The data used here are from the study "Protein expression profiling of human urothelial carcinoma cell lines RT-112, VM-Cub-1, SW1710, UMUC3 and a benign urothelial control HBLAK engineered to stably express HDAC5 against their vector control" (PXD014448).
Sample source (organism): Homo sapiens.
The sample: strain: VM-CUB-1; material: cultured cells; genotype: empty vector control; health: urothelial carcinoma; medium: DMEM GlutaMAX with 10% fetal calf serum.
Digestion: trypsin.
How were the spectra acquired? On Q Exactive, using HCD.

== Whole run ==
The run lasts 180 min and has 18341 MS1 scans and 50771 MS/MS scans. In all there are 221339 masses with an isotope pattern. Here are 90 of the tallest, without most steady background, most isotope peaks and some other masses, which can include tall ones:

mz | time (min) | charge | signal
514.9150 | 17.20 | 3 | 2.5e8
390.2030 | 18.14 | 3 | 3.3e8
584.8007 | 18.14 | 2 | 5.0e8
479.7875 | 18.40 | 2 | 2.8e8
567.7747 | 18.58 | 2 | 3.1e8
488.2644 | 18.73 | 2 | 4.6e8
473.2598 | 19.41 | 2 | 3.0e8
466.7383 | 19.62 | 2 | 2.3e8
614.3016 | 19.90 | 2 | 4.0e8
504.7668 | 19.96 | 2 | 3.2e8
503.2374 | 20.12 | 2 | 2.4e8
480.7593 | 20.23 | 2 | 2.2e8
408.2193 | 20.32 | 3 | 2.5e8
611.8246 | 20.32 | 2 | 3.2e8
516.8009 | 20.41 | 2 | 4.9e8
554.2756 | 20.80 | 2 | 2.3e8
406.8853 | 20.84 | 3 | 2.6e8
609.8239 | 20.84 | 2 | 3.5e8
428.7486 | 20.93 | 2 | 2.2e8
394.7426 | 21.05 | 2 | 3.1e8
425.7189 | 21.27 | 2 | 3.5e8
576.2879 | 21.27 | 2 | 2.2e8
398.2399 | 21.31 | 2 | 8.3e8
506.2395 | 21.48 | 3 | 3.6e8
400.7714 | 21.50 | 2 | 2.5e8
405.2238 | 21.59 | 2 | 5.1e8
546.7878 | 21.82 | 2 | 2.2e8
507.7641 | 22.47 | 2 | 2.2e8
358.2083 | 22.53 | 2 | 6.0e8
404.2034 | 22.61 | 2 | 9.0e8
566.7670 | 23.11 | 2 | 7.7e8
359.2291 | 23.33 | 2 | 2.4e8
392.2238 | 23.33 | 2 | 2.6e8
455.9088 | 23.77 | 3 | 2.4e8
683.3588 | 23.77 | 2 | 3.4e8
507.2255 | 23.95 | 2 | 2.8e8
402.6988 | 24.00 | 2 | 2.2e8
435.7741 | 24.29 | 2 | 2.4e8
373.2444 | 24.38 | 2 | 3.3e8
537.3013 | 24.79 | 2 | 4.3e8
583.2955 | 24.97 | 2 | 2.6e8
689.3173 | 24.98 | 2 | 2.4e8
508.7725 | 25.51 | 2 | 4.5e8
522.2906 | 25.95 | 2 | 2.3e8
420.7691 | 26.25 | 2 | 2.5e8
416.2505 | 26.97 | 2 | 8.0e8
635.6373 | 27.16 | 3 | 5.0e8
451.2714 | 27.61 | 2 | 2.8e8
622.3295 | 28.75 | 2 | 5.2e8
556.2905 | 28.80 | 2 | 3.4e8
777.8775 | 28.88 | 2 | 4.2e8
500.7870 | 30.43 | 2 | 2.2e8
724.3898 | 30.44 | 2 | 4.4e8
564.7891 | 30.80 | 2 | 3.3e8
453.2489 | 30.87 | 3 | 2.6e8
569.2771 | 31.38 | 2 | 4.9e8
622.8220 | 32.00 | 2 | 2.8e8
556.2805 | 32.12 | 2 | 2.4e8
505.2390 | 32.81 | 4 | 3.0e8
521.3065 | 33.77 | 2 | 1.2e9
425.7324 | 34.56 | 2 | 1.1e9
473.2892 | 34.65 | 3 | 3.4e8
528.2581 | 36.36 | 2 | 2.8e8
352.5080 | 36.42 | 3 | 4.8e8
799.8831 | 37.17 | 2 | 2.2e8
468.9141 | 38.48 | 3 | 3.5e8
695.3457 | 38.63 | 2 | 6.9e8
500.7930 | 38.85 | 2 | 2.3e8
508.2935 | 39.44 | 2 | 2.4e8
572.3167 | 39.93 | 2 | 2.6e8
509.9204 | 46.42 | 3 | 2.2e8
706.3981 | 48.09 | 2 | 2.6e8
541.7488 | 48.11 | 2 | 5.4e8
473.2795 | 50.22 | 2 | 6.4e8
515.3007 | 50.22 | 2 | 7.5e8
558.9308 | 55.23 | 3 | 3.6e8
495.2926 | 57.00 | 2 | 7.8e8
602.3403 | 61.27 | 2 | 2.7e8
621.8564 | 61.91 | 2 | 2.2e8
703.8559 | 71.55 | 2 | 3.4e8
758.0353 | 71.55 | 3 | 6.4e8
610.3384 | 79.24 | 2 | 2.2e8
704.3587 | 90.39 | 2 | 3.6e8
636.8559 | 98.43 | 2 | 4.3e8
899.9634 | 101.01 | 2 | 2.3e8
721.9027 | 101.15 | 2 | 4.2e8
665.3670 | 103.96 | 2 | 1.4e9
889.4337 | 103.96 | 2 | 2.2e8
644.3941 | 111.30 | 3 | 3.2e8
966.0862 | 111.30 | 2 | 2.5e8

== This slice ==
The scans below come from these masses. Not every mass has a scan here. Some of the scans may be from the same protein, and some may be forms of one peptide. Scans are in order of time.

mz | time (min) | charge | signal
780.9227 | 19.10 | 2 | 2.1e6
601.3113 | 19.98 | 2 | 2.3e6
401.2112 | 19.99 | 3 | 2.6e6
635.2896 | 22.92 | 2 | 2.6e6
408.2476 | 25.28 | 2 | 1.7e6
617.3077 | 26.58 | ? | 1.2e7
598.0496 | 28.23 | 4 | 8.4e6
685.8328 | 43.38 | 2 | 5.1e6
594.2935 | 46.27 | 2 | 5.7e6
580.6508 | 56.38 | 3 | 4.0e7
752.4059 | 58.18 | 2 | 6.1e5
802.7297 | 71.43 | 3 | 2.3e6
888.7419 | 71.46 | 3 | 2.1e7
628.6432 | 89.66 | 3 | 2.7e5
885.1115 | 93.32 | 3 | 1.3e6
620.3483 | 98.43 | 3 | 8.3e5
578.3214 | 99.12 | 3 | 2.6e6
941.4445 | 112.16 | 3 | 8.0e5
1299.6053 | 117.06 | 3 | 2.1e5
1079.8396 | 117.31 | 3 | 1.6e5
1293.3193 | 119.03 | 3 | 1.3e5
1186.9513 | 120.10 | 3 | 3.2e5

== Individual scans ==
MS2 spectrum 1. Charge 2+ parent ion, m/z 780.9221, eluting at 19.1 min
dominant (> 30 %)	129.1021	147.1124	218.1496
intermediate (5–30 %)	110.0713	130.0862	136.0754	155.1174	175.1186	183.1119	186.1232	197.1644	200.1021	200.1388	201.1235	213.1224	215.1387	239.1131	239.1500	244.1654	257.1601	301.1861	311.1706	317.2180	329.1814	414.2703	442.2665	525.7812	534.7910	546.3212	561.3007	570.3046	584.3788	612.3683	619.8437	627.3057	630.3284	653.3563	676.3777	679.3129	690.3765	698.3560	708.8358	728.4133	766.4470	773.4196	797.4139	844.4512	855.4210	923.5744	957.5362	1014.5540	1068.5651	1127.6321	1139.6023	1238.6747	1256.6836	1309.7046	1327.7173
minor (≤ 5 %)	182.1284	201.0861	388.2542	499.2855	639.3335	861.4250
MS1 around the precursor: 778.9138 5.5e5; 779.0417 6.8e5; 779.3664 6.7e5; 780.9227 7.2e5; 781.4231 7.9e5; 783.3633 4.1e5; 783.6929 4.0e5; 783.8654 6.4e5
Annotated peaks: no ion series assigned
Matches: unassigned

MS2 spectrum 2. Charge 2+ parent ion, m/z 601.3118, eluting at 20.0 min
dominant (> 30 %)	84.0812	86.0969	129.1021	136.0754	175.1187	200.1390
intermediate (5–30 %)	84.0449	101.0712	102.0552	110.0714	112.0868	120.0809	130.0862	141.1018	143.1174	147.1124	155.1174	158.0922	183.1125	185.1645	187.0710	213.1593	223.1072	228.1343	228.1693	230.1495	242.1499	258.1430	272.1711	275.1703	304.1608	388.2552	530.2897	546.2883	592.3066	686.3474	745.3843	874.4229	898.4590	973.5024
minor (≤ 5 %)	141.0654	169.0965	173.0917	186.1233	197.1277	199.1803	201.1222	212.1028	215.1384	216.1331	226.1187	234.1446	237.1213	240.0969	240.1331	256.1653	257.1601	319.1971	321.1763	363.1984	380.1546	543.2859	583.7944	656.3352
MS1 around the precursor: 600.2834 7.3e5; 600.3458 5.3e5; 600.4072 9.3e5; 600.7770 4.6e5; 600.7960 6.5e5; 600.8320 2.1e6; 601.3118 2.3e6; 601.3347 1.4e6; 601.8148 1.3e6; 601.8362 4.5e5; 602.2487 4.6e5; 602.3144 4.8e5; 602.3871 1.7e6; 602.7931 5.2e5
Annotated peaks: 86.0969 = Imm-L/I, 175.1187 = y1+, 101.0712 = a1+, 304.1608 = y2+, 592.3066 = precursor-H2O++, 84.0449 = Imm-E-H2O, 102.0552 = Imm-E, 158.0922 = y1-NH3+, 898.4590 = b7+, 112.0868 = Imm-R-NH3, 546.2883 = y4+, 656.3352 = b5+
Matches:
1. QRELEIEER: 0.90
From: Eukaryotic translation initiation factor 3 subunit A (EIF3A, Q14152)

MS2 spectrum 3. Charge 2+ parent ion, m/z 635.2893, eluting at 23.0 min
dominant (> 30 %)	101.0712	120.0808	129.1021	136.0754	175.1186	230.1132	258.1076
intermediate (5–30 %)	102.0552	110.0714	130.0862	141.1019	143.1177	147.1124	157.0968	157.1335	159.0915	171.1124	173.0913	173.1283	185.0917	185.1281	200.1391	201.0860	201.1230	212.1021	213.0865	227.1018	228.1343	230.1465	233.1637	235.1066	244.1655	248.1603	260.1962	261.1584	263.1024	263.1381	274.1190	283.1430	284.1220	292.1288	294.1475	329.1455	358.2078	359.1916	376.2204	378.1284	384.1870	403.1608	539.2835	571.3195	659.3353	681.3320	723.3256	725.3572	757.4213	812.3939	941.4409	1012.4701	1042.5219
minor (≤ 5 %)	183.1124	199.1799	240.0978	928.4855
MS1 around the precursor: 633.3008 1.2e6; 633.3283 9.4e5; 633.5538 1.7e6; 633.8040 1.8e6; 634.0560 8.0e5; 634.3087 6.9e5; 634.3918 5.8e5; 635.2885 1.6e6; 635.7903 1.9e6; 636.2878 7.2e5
Annotated peaks: 101.0712 = a1+, 230.1132 = a2+, 129.1021 = y1-H2O+, 136.0754 = Imm-Y, 258.1076 = b2+, 147.1124 = y1+, 102.0552 = Imm-E, 376.2204 = y3+, 539.2835 = y4+, 1012.4701 = y8+, 159.0915 = Imm-W, 130.0862 = y1-NH3+, 359.1916 = y3-NH3+, 248.1603 = y2+, 812.3939 = y6+, 358.2078 = y3-H2O+, 941.4409 = y7+, 292.1288 = int. YQ, 274.1190 = int. SW, 329.1455 = b3+, 201.0860 = int. EA, 230.1465 = y2-H2O+, 725.3572 = y5+, 173.0913 = int. EA-CO, 403.1608 = int. ESW, 240.0978 = b2-H2O+
Matches:
1. [Carbamidomethyl]-AEAESWYQTK: 0.65
From: Keratin, type II cytoskeletal 6A (KRT6A, P02538) (or a close relative), a common contaminant, if the peptide is right

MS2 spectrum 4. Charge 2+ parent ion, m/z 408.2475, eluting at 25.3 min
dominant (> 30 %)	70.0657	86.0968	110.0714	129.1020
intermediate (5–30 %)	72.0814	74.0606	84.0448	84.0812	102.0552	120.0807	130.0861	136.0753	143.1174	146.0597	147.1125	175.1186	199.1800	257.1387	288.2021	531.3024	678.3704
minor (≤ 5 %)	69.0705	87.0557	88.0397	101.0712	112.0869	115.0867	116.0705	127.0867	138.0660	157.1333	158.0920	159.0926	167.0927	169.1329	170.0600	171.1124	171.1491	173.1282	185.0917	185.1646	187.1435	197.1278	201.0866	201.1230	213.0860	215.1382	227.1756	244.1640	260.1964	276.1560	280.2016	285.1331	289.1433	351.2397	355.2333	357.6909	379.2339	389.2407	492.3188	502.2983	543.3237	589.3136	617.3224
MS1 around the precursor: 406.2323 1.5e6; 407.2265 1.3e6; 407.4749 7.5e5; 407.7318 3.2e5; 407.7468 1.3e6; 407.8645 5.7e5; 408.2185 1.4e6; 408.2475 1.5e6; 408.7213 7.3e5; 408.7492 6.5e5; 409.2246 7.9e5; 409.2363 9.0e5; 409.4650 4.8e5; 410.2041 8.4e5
Annotated peaks: 86.0968 = Imm-L/I, 129.1020 = y1-H2O+, 84.0812 = Imm-K-NH3, 147.1125 = y1+, 130.0861 = y1-NH3+, 84.0448 = Imm-E-H2O, 199.1800 = a2+, 102.0552 = Imm-E, 589.3136 = y5+, 276.1560 = y2+, 227.1756 = b2+, 389.2407 = y3+
Matches:
1. LIEALEK: 0.70
2. LLEALEK: 0.10
The I/L forms fit the peaks equally well.
From: Kinesin-like protein KIF23 (KIF23, Q02241) (or a close relative)

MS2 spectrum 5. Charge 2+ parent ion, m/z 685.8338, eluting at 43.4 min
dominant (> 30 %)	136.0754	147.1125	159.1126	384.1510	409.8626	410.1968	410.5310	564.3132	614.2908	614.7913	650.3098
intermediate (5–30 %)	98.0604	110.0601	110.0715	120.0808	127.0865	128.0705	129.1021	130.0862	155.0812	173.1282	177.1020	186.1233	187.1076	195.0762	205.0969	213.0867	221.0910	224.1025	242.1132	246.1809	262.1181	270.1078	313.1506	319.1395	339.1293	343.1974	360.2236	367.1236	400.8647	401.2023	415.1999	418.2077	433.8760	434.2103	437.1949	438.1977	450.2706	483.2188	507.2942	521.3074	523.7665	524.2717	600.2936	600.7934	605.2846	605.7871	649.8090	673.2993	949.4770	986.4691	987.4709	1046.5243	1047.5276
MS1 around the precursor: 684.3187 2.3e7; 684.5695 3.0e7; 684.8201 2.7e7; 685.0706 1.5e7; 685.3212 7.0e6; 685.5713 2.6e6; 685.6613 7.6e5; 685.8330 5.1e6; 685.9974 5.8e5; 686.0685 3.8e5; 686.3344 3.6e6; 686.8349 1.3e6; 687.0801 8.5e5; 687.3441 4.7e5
Annotated peaks: 136.0754 = Imm-Y, 147.1125 = y1+, 129.1021 = y1-H2O+, 120.0808 = Imm-F, 246.1809 = y2+, 130.0862 = y1-NH3+, 521.3074 = y5+, 221.0910 = b2+, 450.2706 = y4+
Matches:
1. YGDSGEQIAGFVK: 0.90
From: Lysosomal protective protein (CTSA, P10619)

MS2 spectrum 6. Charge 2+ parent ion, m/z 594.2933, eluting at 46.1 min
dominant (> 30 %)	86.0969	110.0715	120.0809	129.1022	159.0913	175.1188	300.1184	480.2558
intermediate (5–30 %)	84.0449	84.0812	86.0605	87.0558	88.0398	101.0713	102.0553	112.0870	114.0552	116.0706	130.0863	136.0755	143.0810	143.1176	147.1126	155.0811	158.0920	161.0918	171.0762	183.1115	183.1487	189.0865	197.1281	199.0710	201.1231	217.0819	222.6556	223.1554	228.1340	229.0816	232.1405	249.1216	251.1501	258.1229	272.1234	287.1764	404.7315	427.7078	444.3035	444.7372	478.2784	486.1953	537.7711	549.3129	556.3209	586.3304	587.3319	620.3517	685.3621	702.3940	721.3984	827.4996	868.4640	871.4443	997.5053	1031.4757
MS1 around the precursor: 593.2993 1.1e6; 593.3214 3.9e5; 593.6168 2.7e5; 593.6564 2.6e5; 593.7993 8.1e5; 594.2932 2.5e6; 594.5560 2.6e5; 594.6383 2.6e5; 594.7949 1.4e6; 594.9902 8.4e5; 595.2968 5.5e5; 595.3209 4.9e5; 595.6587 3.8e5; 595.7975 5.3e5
Annotated peaks: 86.0969 = Imm-L/I, 175.1188 = y1+, 480.2558 = y7++, 300.1184 = b3+, 159.0913 = Imm-W, 229.0816 = b2+, 102.0553 = Imm-E, 685.3621 = y5-NH3+, 114.0552 = b1+, 112.0870 = Imm-R-NH3, 272.1234 = a3+, 84.0449 = Imm-E-H2O, 871.4443 = y6-NH3+, 287.1764 = y4++, 88.0398 = Imm-D, 444.7372 = y6++, 556.3209 = y4-NH3+, 158.0920 = y1-NH3+, 702.3940 = y5+, 537.7711 = y8++, 486.1953 = b4+, 258.1229 = int. AW, 444.3035 = y3+, 86.0605 = a1+
Matches:
1. [Acetyl]-ADAWEEIRR: 0.99
From: E3 UFM1-protein ligase 1 (UFL1, O94874)

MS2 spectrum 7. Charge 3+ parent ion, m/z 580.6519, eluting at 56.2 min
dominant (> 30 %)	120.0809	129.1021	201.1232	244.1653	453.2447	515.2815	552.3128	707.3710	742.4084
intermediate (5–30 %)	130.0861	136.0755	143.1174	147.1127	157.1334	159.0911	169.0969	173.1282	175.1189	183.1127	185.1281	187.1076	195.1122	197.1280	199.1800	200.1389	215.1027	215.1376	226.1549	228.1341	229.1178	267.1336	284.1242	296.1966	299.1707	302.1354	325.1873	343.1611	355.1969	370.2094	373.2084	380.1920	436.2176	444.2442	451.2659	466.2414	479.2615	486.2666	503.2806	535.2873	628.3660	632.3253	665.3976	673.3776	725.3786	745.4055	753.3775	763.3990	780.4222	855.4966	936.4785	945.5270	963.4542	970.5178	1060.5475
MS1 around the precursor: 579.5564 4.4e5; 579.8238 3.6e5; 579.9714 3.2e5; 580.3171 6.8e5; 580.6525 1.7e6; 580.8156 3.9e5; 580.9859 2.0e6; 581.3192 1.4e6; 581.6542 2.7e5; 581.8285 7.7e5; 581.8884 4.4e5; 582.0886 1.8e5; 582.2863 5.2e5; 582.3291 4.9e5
Annotated peaks: 552.3128 = b5+, 129.1021 = y1-H2O+, 742.4084 = y6-H2O+, 228.1341 = b2+, 200.1389 = a2+, 147.1127 = y1+, 535.2873 = b5-NH3+, 130.0861 = y1-NH3+, 665.3976 = b6+, 1060.5475 = b10-NH3+
Matches:
1. NLLPNIESPVTRQEK picked at isotope +2: 0.10
2. NLLPNIESPVTRQ[Deamidated]EK picked at isotope +1: 0.10
3. N[Deamidated]LLPNIESPVTRQEK picked at isotope +1: 0.10
The 1 Da shift has two readings: isotope or deamidation.
From: 26S proteasome regulatory subunit 6A (PSMC3, P17980), if the peptide is right

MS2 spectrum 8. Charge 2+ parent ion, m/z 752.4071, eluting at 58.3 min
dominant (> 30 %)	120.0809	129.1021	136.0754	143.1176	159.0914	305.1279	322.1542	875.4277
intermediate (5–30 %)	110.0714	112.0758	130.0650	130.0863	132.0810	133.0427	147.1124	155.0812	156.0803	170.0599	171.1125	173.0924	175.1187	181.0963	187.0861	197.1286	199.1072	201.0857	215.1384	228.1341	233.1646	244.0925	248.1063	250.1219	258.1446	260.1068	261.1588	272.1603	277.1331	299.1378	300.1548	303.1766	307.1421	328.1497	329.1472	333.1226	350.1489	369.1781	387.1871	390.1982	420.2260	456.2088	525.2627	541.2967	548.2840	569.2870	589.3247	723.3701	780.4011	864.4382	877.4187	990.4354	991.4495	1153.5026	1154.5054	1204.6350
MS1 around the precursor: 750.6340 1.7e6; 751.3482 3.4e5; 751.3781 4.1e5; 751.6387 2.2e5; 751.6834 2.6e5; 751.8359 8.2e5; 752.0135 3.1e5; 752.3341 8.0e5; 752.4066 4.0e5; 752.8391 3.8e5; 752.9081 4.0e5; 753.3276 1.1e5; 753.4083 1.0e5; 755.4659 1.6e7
Annotated peaks: 143.1176 = a1+, 129.1021 = y1-H2O+, 147.1124 = y1+, 130.0863 = y1-NH3+, 272.1603 = a2+, 300.1548 = b2+, 369.1781 = b3-H2O+, 569.2870 = b5-H2O+, 589.3247 = y5+, 387.1871 = b3+, 171.1125 = b1+, 258.1446 = y2-NH3+
Matches:
1. [Carbamidomethyl]-IESLSSQLSNLQK: 0.40
From: Lamin-B1 (LMNB1, P20700), if the peptide is right

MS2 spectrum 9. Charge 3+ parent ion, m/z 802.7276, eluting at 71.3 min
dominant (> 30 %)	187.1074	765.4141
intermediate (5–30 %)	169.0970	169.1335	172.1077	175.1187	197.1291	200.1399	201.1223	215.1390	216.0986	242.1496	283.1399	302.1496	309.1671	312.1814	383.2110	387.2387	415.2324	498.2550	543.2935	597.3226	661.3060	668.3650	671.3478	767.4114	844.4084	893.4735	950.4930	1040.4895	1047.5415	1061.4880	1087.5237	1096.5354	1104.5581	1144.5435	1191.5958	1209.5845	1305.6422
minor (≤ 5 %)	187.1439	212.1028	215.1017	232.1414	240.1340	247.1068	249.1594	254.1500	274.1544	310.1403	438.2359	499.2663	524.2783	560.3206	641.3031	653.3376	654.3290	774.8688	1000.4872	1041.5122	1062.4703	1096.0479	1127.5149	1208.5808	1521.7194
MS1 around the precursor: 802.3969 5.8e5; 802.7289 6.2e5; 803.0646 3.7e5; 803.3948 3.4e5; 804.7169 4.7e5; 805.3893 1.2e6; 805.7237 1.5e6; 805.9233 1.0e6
Annotated peaks: 765.4141 = y6+, 187.1074 = a2+, 175.1187 = y1+, 498.2550 = y3+, 283.1399 = int. PGQ, 302.1496 = int. PGF, 1047.5415 = y9+, 543.2935 = int. PGFLQ, 1104.5581 = y10+, 950.4930 = y8+, 312.1814 = y2+, 597.3226 = y4+, 668.3650 = y5+, 383.2110 = y6++, 415.2324 = int. PGFL, 169.0970 = int. PA, 671.3478 = int. PGFLQQ, 1191.5958 = y11+, 216.0986 = int. QS, 197.1291 = int. VP, 893.4735 = y7+, 1305.6422 = y12+, 1087.5237 = y10-NH3+, 169.1335 = int. VP-CO, 242.1496 = int. LQ, 215.1017 = b2+, 1096.0479 = y20++, 254.1500 = int. VPG, 524.2783 = y9++, 212.1028 = int. GPG
Matches:
1. DVPGFLQQSQNSGPGQPAVWHR picked at isotope +1: 0.35
2. DVPGFLQQSQ[Deamidated]NSGPGQPAVWHR: 0.35
3. DVPGFLQQSQN[Deamidated]SGPGQPAVWHR: 0.10
4. DVPGFLQQ[Deamidated]SQNSGPGQPAVWHR: 0.05
From: 26S proteasome non-ATPase regulatory subunit 13 (PSMD13, Q9UNM6)

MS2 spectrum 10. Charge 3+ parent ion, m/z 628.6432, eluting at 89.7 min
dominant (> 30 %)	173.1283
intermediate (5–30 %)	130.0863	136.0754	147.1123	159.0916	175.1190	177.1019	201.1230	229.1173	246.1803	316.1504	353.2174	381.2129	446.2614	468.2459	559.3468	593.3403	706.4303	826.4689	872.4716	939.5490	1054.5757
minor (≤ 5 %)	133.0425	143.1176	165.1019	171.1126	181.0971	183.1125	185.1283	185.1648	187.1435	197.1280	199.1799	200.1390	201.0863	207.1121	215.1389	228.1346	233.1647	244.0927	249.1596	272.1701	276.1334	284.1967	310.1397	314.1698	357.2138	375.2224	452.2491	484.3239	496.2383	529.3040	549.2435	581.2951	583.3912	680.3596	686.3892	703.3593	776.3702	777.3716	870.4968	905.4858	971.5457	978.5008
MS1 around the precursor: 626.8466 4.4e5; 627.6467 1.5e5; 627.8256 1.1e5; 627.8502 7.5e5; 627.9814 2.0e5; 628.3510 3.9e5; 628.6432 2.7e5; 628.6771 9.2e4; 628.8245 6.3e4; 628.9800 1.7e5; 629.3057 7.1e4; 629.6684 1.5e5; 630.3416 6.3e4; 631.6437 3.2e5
Annotated peaks: 136.0754 = Imm-Y, 175.1190 = y1+, 593.3403 = y5+, 706.4303 = y6+, 133.0425 = Imm-C(cam), 276.1334 = b2+
Matches:
1. FQPETIAC[Carbamidomethyl]AC[Carbamidomethyl]IYLAAR: 0.90
From: Cyclin-L1 (CCNL1, Q9UK58)

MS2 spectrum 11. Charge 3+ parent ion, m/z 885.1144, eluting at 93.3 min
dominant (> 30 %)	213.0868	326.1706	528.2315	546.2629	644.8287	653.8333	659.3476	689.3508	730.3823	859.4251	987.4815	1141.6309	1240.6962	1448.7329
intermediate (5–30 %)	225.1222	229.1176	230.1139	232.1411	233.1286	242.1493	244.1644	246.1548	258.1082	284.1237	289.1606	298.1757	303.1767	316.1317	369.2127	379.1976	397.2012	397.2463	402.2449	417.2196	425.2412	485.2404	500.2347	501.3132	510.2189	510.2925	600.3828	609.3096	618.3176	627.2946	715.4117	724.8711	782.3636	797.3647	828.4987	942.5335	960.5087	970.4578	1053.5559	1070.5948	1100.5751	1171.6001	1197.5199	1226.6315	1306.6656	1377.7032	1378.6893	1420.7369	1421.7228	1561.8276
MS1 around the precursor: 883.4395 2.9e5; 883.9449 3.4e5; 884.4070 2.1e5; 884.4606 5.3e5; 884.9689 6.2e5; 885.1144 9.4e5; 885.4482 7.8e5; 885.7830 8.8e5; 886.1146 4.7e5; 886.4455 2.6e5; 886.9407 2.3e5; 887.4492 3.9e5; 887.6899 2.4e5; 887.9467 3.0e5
Annotated peaks: no ion series assigned
Matches: unknown

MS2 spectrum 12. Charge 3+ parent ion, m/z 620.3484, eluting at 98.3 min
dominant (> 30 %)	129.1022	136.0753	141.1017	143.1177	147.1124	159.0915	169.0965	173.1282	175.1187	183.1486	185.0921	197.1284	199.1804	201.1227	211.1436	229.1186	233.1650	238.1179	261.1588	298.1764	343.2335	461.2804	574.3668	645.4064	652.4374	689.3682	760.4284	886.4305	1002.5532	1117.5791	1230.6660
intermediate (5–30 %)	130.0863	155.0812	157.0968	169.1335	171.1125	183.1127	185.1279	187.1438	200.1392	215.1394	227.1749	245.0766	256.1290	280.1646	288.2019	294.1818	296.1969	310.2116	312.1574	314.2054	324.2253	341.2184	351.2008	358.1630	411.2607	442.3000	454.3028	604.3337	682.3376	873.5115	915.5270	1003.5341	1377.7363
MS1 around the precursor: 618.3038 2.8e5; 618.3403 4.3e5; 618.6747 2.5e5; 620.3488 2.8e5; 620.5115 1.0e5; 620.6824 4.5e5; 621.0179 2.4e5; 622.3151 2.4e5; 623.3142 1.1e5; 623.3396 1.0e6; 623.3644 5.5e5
Annotated peaks: 175.1187 = y1+, 461.2804 = y4+, 760.4284 = y7+, 1117.5791 = y10+, 141.1017 = a2+, 645.4064 = y6+, 169.0965 = b2+, 574.3668 = y5+, 1230.6660 = y11+, 298.1764 = int. PSI, 689.3682 = y12++, 238.1179 = b3-H2O+, 1002.5532 = y9+, 256.1290 = b3+, 280.1646 = int. PSI-H2O, 1377.7363 = y12+, 873.5115 = y8+, 314.2054 = int. SII, 351.2008 = b4-H2O+, 411.2607 = int. PSII, 296.1969 = int. SII-H2O
Matches:
1. APSIIFIDELDAIGTKR: 0.99
From: 26S proteasome regulatory subunit 6A (PSMC3, P17980)

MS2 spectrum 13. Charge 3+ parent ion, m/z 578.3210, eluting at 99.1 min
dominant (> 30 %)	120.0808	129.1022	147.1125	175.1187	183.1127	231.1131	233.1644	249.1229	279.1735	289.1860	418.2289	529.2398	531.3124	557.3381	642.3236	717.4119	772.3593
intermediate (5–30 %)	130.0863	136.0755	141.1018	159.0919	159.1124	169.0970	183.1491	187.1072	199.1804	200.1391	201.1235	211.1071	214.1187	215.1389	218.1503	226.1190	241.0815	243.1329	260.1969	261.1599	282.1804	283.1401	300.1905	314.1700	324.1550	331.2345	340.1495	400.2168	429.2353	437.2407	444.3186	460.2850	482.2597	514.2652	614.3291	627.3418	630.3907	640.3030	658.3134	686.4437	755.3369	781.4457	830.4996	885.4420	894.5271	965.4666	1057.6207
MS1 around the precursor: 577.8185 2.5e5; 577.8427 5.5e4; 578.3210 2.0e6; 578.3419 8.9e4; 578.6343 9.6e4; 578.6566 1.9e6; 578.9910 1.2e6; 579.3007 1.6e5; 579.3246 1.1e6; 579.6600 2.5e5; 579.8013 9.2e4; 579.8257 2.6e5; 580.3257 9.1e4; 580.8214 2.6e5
Annotated peaks: 717.4119 = y7+, 120.0808 = Imm-F, 129.1022 = y1-H2O+, 147.1125 = y1+, 289.1860 = y3+, 531.3124 = y5+, 249.1229 = a2+, 772.3593 = b7-H2O+, 418.2289 = y4+, 885.4420 = b8-H2O+, 218.1503 = y2+, 314.1700 = int. LEA, 830.4996 = y8+, 658.3134 = b6-H2O+, 130.0863 = y1-NH3+, 400.2168 = y4-H2O+, 300.1905 = int. LSV, 429.2353 = int. SVLE, 282.1804 = int. LSV-H2O, 201.1235 = y2-NH3+, 200.1391 = y2-H2O+, 1057.6207 = y10+
Matches:
1. EFGDKVNLLSVLEAAK: 0.99
From: Peroxiredoxin-like 2A (PRXL2A, Q9BRX8)

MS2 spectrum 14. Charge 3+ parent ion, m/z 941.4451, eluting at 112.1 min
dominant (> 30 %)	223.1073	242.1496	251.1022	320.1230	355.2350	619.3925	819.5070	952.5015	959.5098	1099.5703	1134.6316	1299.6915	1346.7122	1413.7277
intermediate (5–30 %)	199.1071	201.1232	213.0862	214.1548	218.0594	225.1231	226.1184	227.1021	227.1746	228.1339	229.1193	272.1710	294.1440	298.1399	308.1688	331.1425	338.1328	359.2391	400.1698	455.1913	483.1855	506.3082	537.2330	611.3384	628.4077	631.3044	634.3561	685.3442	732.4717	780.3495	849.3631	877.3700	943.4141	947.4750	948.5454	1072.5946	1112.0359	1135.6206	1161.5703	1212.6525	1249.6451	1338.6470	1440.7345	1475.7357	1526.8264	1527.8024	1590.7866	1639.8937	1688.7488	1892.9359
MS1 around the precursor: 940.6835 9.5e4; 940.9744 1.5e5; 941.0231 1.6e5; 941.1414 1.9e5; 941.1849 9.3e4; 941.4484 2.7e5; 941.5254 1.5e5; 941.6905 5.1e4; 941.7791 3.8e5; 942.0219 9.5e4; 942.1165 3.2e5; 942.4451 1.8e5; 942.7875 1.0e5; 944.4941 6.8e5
Annotated peaks: 223.1073 = a2+, 1346.7122 = y11+, 251.1022 = b2+, 819.5070 = y7+, 320.1230 = b3-H2O+, 619.3925 = y5+, 1134.6316 = y9+, 1590.7866 = y13+, 506.3082 = y4+, 483.1855 = b4-H2O+, 948.5454 = y8+, 201.1232 = int. IS, 1112.0359 = y19++, 338.1328 = b3+, 227.1021 = int. EP, 1249.6451 = y10+, 218.0594 = int. C[Carbamidomethyl]G, 359.2391 = y3+, 1475.7357 = y12+, 227.1746 = int. LI, 331.1425 = int. C[Carbamidomethyl]GI, 732.4717 = y6+, 199.1071 = int. EP-CO, 213.0862 = int. PD, 1892.9359 = y16+, 1161.5703 = y20++
Matches:
1. SYSYVC[Carbamidomethyl]GISSKDEPDWESLIFLAR: 0.99
From: GMP synthase [glutamine-hydrolyzing] (GMPS, P49915)
Probable second peptide in the scan: LQILNSIFPGIGC[Carbamidomethyl]PVPR (2+), giving 242.1496 = b2+, 272.1710 = y2+, 355.2350 = b3+, 685.3442 = y6+, 952.5015 = y9+, 1099.5703 = y10+, 1212.6525 = y11+, 1299.6915 = y12+, 1413.7277 = y13+, 1639.8937 = y15+

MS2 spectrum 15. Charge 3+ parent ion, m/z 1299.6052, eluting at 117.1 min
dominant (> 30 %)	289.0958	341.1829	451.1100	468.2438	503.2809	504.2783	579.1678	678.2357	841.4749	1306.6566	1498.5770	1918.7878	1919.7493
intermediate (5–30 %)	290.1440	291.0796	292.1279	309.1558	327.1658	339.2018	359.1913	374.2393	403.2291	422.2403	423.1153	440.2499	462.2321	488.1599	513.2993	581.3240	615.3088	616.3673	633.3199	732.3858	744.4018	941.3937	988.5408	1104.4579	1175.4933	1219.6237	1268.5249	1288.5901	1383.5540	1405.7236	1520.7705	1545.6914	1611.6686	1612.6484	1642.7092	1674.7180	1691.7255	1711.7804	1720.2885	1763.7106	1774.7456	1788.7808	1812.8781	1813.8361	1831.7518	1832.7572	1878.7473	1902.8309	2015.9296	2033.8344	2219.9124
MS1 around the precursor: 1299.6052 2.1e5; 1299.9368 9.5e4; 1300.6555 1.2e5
Annotated peaks: 841.4749 = y7+, 1306.6566 = y12+, 341.1829 = b4-H2O+, 503.2809 = y4+, 468.2438 = int. PQIE, 1219.6237 = y11+, 374.2393 = y3+, 988.5408 = y8+, 440.2499 = b5-H2O+, 339.2018 = int. PQI, 359.1913 = b4+, 581.3240 = int. PQIEI, 616.3673 = y5+, 1405.7236 = y13+, 1520.7705 = y14+, 1812.8781 = y16+
Matches:
1. GTISVGVDATDLFDRYDEEYEDVSGSSFPQIEINK picked at isotope +1: 0.40
From: DnaJ homolog subfamily C member 11 (DNAJC11, Q9NVH1), if the peptide is right

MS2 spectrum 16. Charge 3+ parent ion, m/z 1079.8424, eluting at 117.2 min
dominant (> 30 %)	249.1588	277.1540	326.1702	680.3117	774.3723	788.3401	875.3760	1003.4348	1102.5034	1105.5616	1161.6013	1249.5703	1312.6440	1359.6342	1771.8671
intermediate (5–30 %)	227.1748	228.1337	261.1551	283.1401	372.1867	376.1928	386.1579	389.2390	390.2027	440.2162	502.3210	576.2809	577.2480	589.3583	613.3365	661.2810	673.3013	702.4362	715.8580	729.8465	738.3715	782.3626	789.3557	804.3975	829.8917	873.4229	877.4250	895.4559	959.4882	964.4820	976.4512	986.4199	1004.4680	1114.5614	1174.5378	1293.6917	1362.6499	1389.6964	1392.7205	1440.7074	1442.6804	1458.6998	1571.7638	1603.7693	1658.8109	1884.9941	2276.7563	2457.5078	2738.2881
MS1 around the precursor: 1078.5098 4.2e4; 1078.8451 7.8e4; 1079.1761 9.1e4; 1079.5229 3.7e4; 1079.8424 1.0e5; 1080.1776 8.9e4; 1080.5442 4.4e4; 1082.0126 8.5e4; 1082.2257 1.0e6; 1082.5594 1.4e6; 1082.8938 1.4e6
Annotated peaks: 875.3760 = y7+, 788.3401 = y6+, 1249.5703 = y10+, 1003.4348 = y8+, 1102.5034 = y9+, 277.1540 = b2+, 249.1588 = a2+, 228.1337 = int. IGG, 1362.6499 = y11+, 895.4559 = b8+, 440.2162 = b3+, 577.2480 = y4+
Matches:
1. LYYIGGEVFAEC[Carbamidomethyl]LSDSAIFVQSPNC[Carbamidomethyl]NQR: 0.90
From: Mothers against decapentaplegic homolog 3 (SMAD3, P84022) (or a close relative)
Probable second peptide in the scan: IETELRDIC[Carbamidomethyl]NDVLSLLEK (2+), giving 389.2390 = y3+, 502.3210 = y4+, 702.4362 = y6+, 1571.7638 = b13+, 1658.8109 = b14+

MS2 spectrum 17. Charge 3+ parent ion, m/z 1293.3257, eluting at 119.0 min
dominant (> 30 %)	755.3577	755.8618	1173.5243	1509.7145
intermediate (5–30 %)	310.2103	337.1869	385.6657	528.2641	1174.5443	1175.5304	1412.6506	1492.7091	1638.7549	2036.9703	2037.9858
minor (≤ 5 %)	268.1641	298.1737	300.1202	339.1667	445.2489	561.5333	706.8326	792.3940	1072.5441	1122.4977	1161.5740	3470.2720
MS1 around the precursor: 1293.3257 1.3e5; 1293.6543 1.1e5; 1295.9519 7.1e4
Annotated peaks: 1509.7145 = y14+, 755.8618 = y14++ iso1, 755.3577 = y14++, 1173.5243 = y10+, 337.1869 = int. PPAA, 2037.9858 = y19+ iso1, 2036.9703 = y19+, 1638.7549 = y15+, 1412.6506 = y13+, 528.2641 = int. PLSTE, 310.2103 = int. PVL, 706.8326 = y13++, 298.1737 = int. PLS, 268.1641 = int. APV
Matches:
1. GEGAITSSAITTVAAEAPVLPLSTEPPAAPATSAYTC[Carbamidomethyl]FR picked at isotope +2: 0.60
From: Zinc finger protein 687 (ZNF687, Q8N1G0), if the peptide is right

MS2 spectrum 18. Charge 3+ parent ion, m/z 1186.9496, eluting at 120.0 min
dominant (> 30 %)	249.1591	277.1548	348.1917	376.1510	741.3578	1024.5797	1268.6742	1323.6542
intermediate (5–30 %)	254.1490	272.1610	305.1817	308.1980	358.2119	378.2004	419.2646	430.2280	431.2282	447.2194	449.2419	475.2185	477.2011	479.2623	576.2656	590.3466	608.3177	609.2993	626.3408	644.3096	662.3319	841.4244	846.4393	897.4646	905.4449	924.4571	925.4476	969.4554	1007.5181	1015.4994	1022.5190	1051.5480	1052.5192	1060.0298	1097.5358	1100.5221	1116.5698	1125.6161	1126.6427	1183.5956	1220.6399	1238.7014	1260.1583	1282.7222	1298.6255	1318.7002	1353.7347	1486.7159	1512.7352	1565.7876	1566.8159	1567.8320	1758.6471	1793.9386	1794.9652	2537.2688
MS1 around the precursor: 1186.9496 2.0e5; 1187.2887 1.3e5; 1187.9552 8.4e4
Annotated peaks: 1268.6742 = y24++, 348.1917 = b3+, 376.1510 = int. PDY, 1024.5797 = y10+, 277.1548 = b2+, 249.1591 = a2+, 1260.1583 = y24-NH3++, 1125.6161 = y11+, 475.2185 = int. PDYV, 590.3466 = y6+, 305.1817 = y3+, 272.1610 = int. AVT, 1238.7014 = y12+, 1353.7347 = y13+, 477.2011 = int. TPDY, 254.1490 = int. AVT-H2O, 1022.5190 = b9+, 308.1980 = int. PPL, 479.2623 = int. PPLGN, 905.4449 = b8-H2O+
Matches:
1. YLAVTPDYVPPLGNFDVETLDITPHTVTAISAK picked at isotope +1: 0.80
2. YLAVTPDYVPPLGN[Deamidated]FDVETLDITPHTVTAISAK: 0.05
The 1 Da shift has two readings: isotope or deamidation.
From: Fanconi anemia group D2 protein (FANCD2, Q9BXW9)

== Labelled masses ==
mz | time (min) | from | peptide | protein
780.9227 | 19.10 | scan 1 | not assigned | -
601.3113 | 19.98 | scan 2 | QRELEIEER | EIF3A
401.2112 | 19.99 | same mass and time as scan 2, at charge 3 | QRELEIEER | EIF3A
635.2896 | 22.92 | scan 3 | [Carbamidomethyl]-AEAESWYQTK (uncertain) | KRT6A (or a close relative), a contaminant, if the peptide is right
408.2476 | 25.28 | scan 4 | LIEALEK (I or L uncertain) | KIF23 (or a close relative)
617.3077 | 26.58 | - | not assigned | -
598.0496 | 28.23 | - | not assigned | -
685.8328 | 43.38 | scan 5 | YGDSGEQIAGFVK | CTSA
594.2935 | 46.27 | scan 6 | [Acetyl]-ADAWEEIRR | UFL1
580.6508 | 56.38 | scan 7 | NLLPNIESPVTRQEK picked at isotope +2 (only a guess) | PSMC3, if the peptide is right
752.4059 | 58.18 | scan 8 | [Carbamidomethyl]-IESLSSQLSNLQK (only a guess) | LMNB1, if the peptide is right
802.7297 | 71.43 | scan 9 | DVPGFLQQSQNSGPGQPAVWHR picked at isotope +1 (modification uncertain) | PSMD13
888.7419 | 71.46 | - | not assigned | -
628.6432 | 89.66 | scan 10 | FQPETIAC[Carbamidomethyl]AC[Carbamidomethyl]IYLAAR | CCNL1
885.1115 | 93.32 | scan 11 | not assigned | -
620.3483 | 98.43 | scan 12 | APSIIFIDELDAIGTKR | PSMC3
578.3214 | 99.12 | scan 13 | EFGDKVNLLSVLEAAK | PRXL2A
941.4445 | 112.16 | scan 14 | SYSYVC[Carbamidomethyl]GISSKDEPDWESLIFLAR | GMPS
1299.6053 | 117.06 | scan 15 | GTISVGVDATDLFDRYDEEYEDVSGSSFPQIEINK picked at isotope +1 (only a guess) | DNAJC11, if the peptide is right
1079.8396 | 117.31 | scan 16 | LYYIGGEVFAEC[Carbamidomethyl]LSDSAIFVQSPNC[Carbamidomethyl]NQR | SMAD3 (or a close relative)
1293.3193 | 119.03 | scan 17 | GEGAITSSAITTVAAEAPVLPLSTEPPAAPATSAYTC[Carbamidomethyl]FR picked at isotope +2 (uncertain) | ZNF687, if the peptide is right
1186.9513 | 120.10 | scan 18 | YLAVTPDYVPPLGNFDVETLDITPHTVTAISAK picked at isotope +1 (uncertain) | FANCD2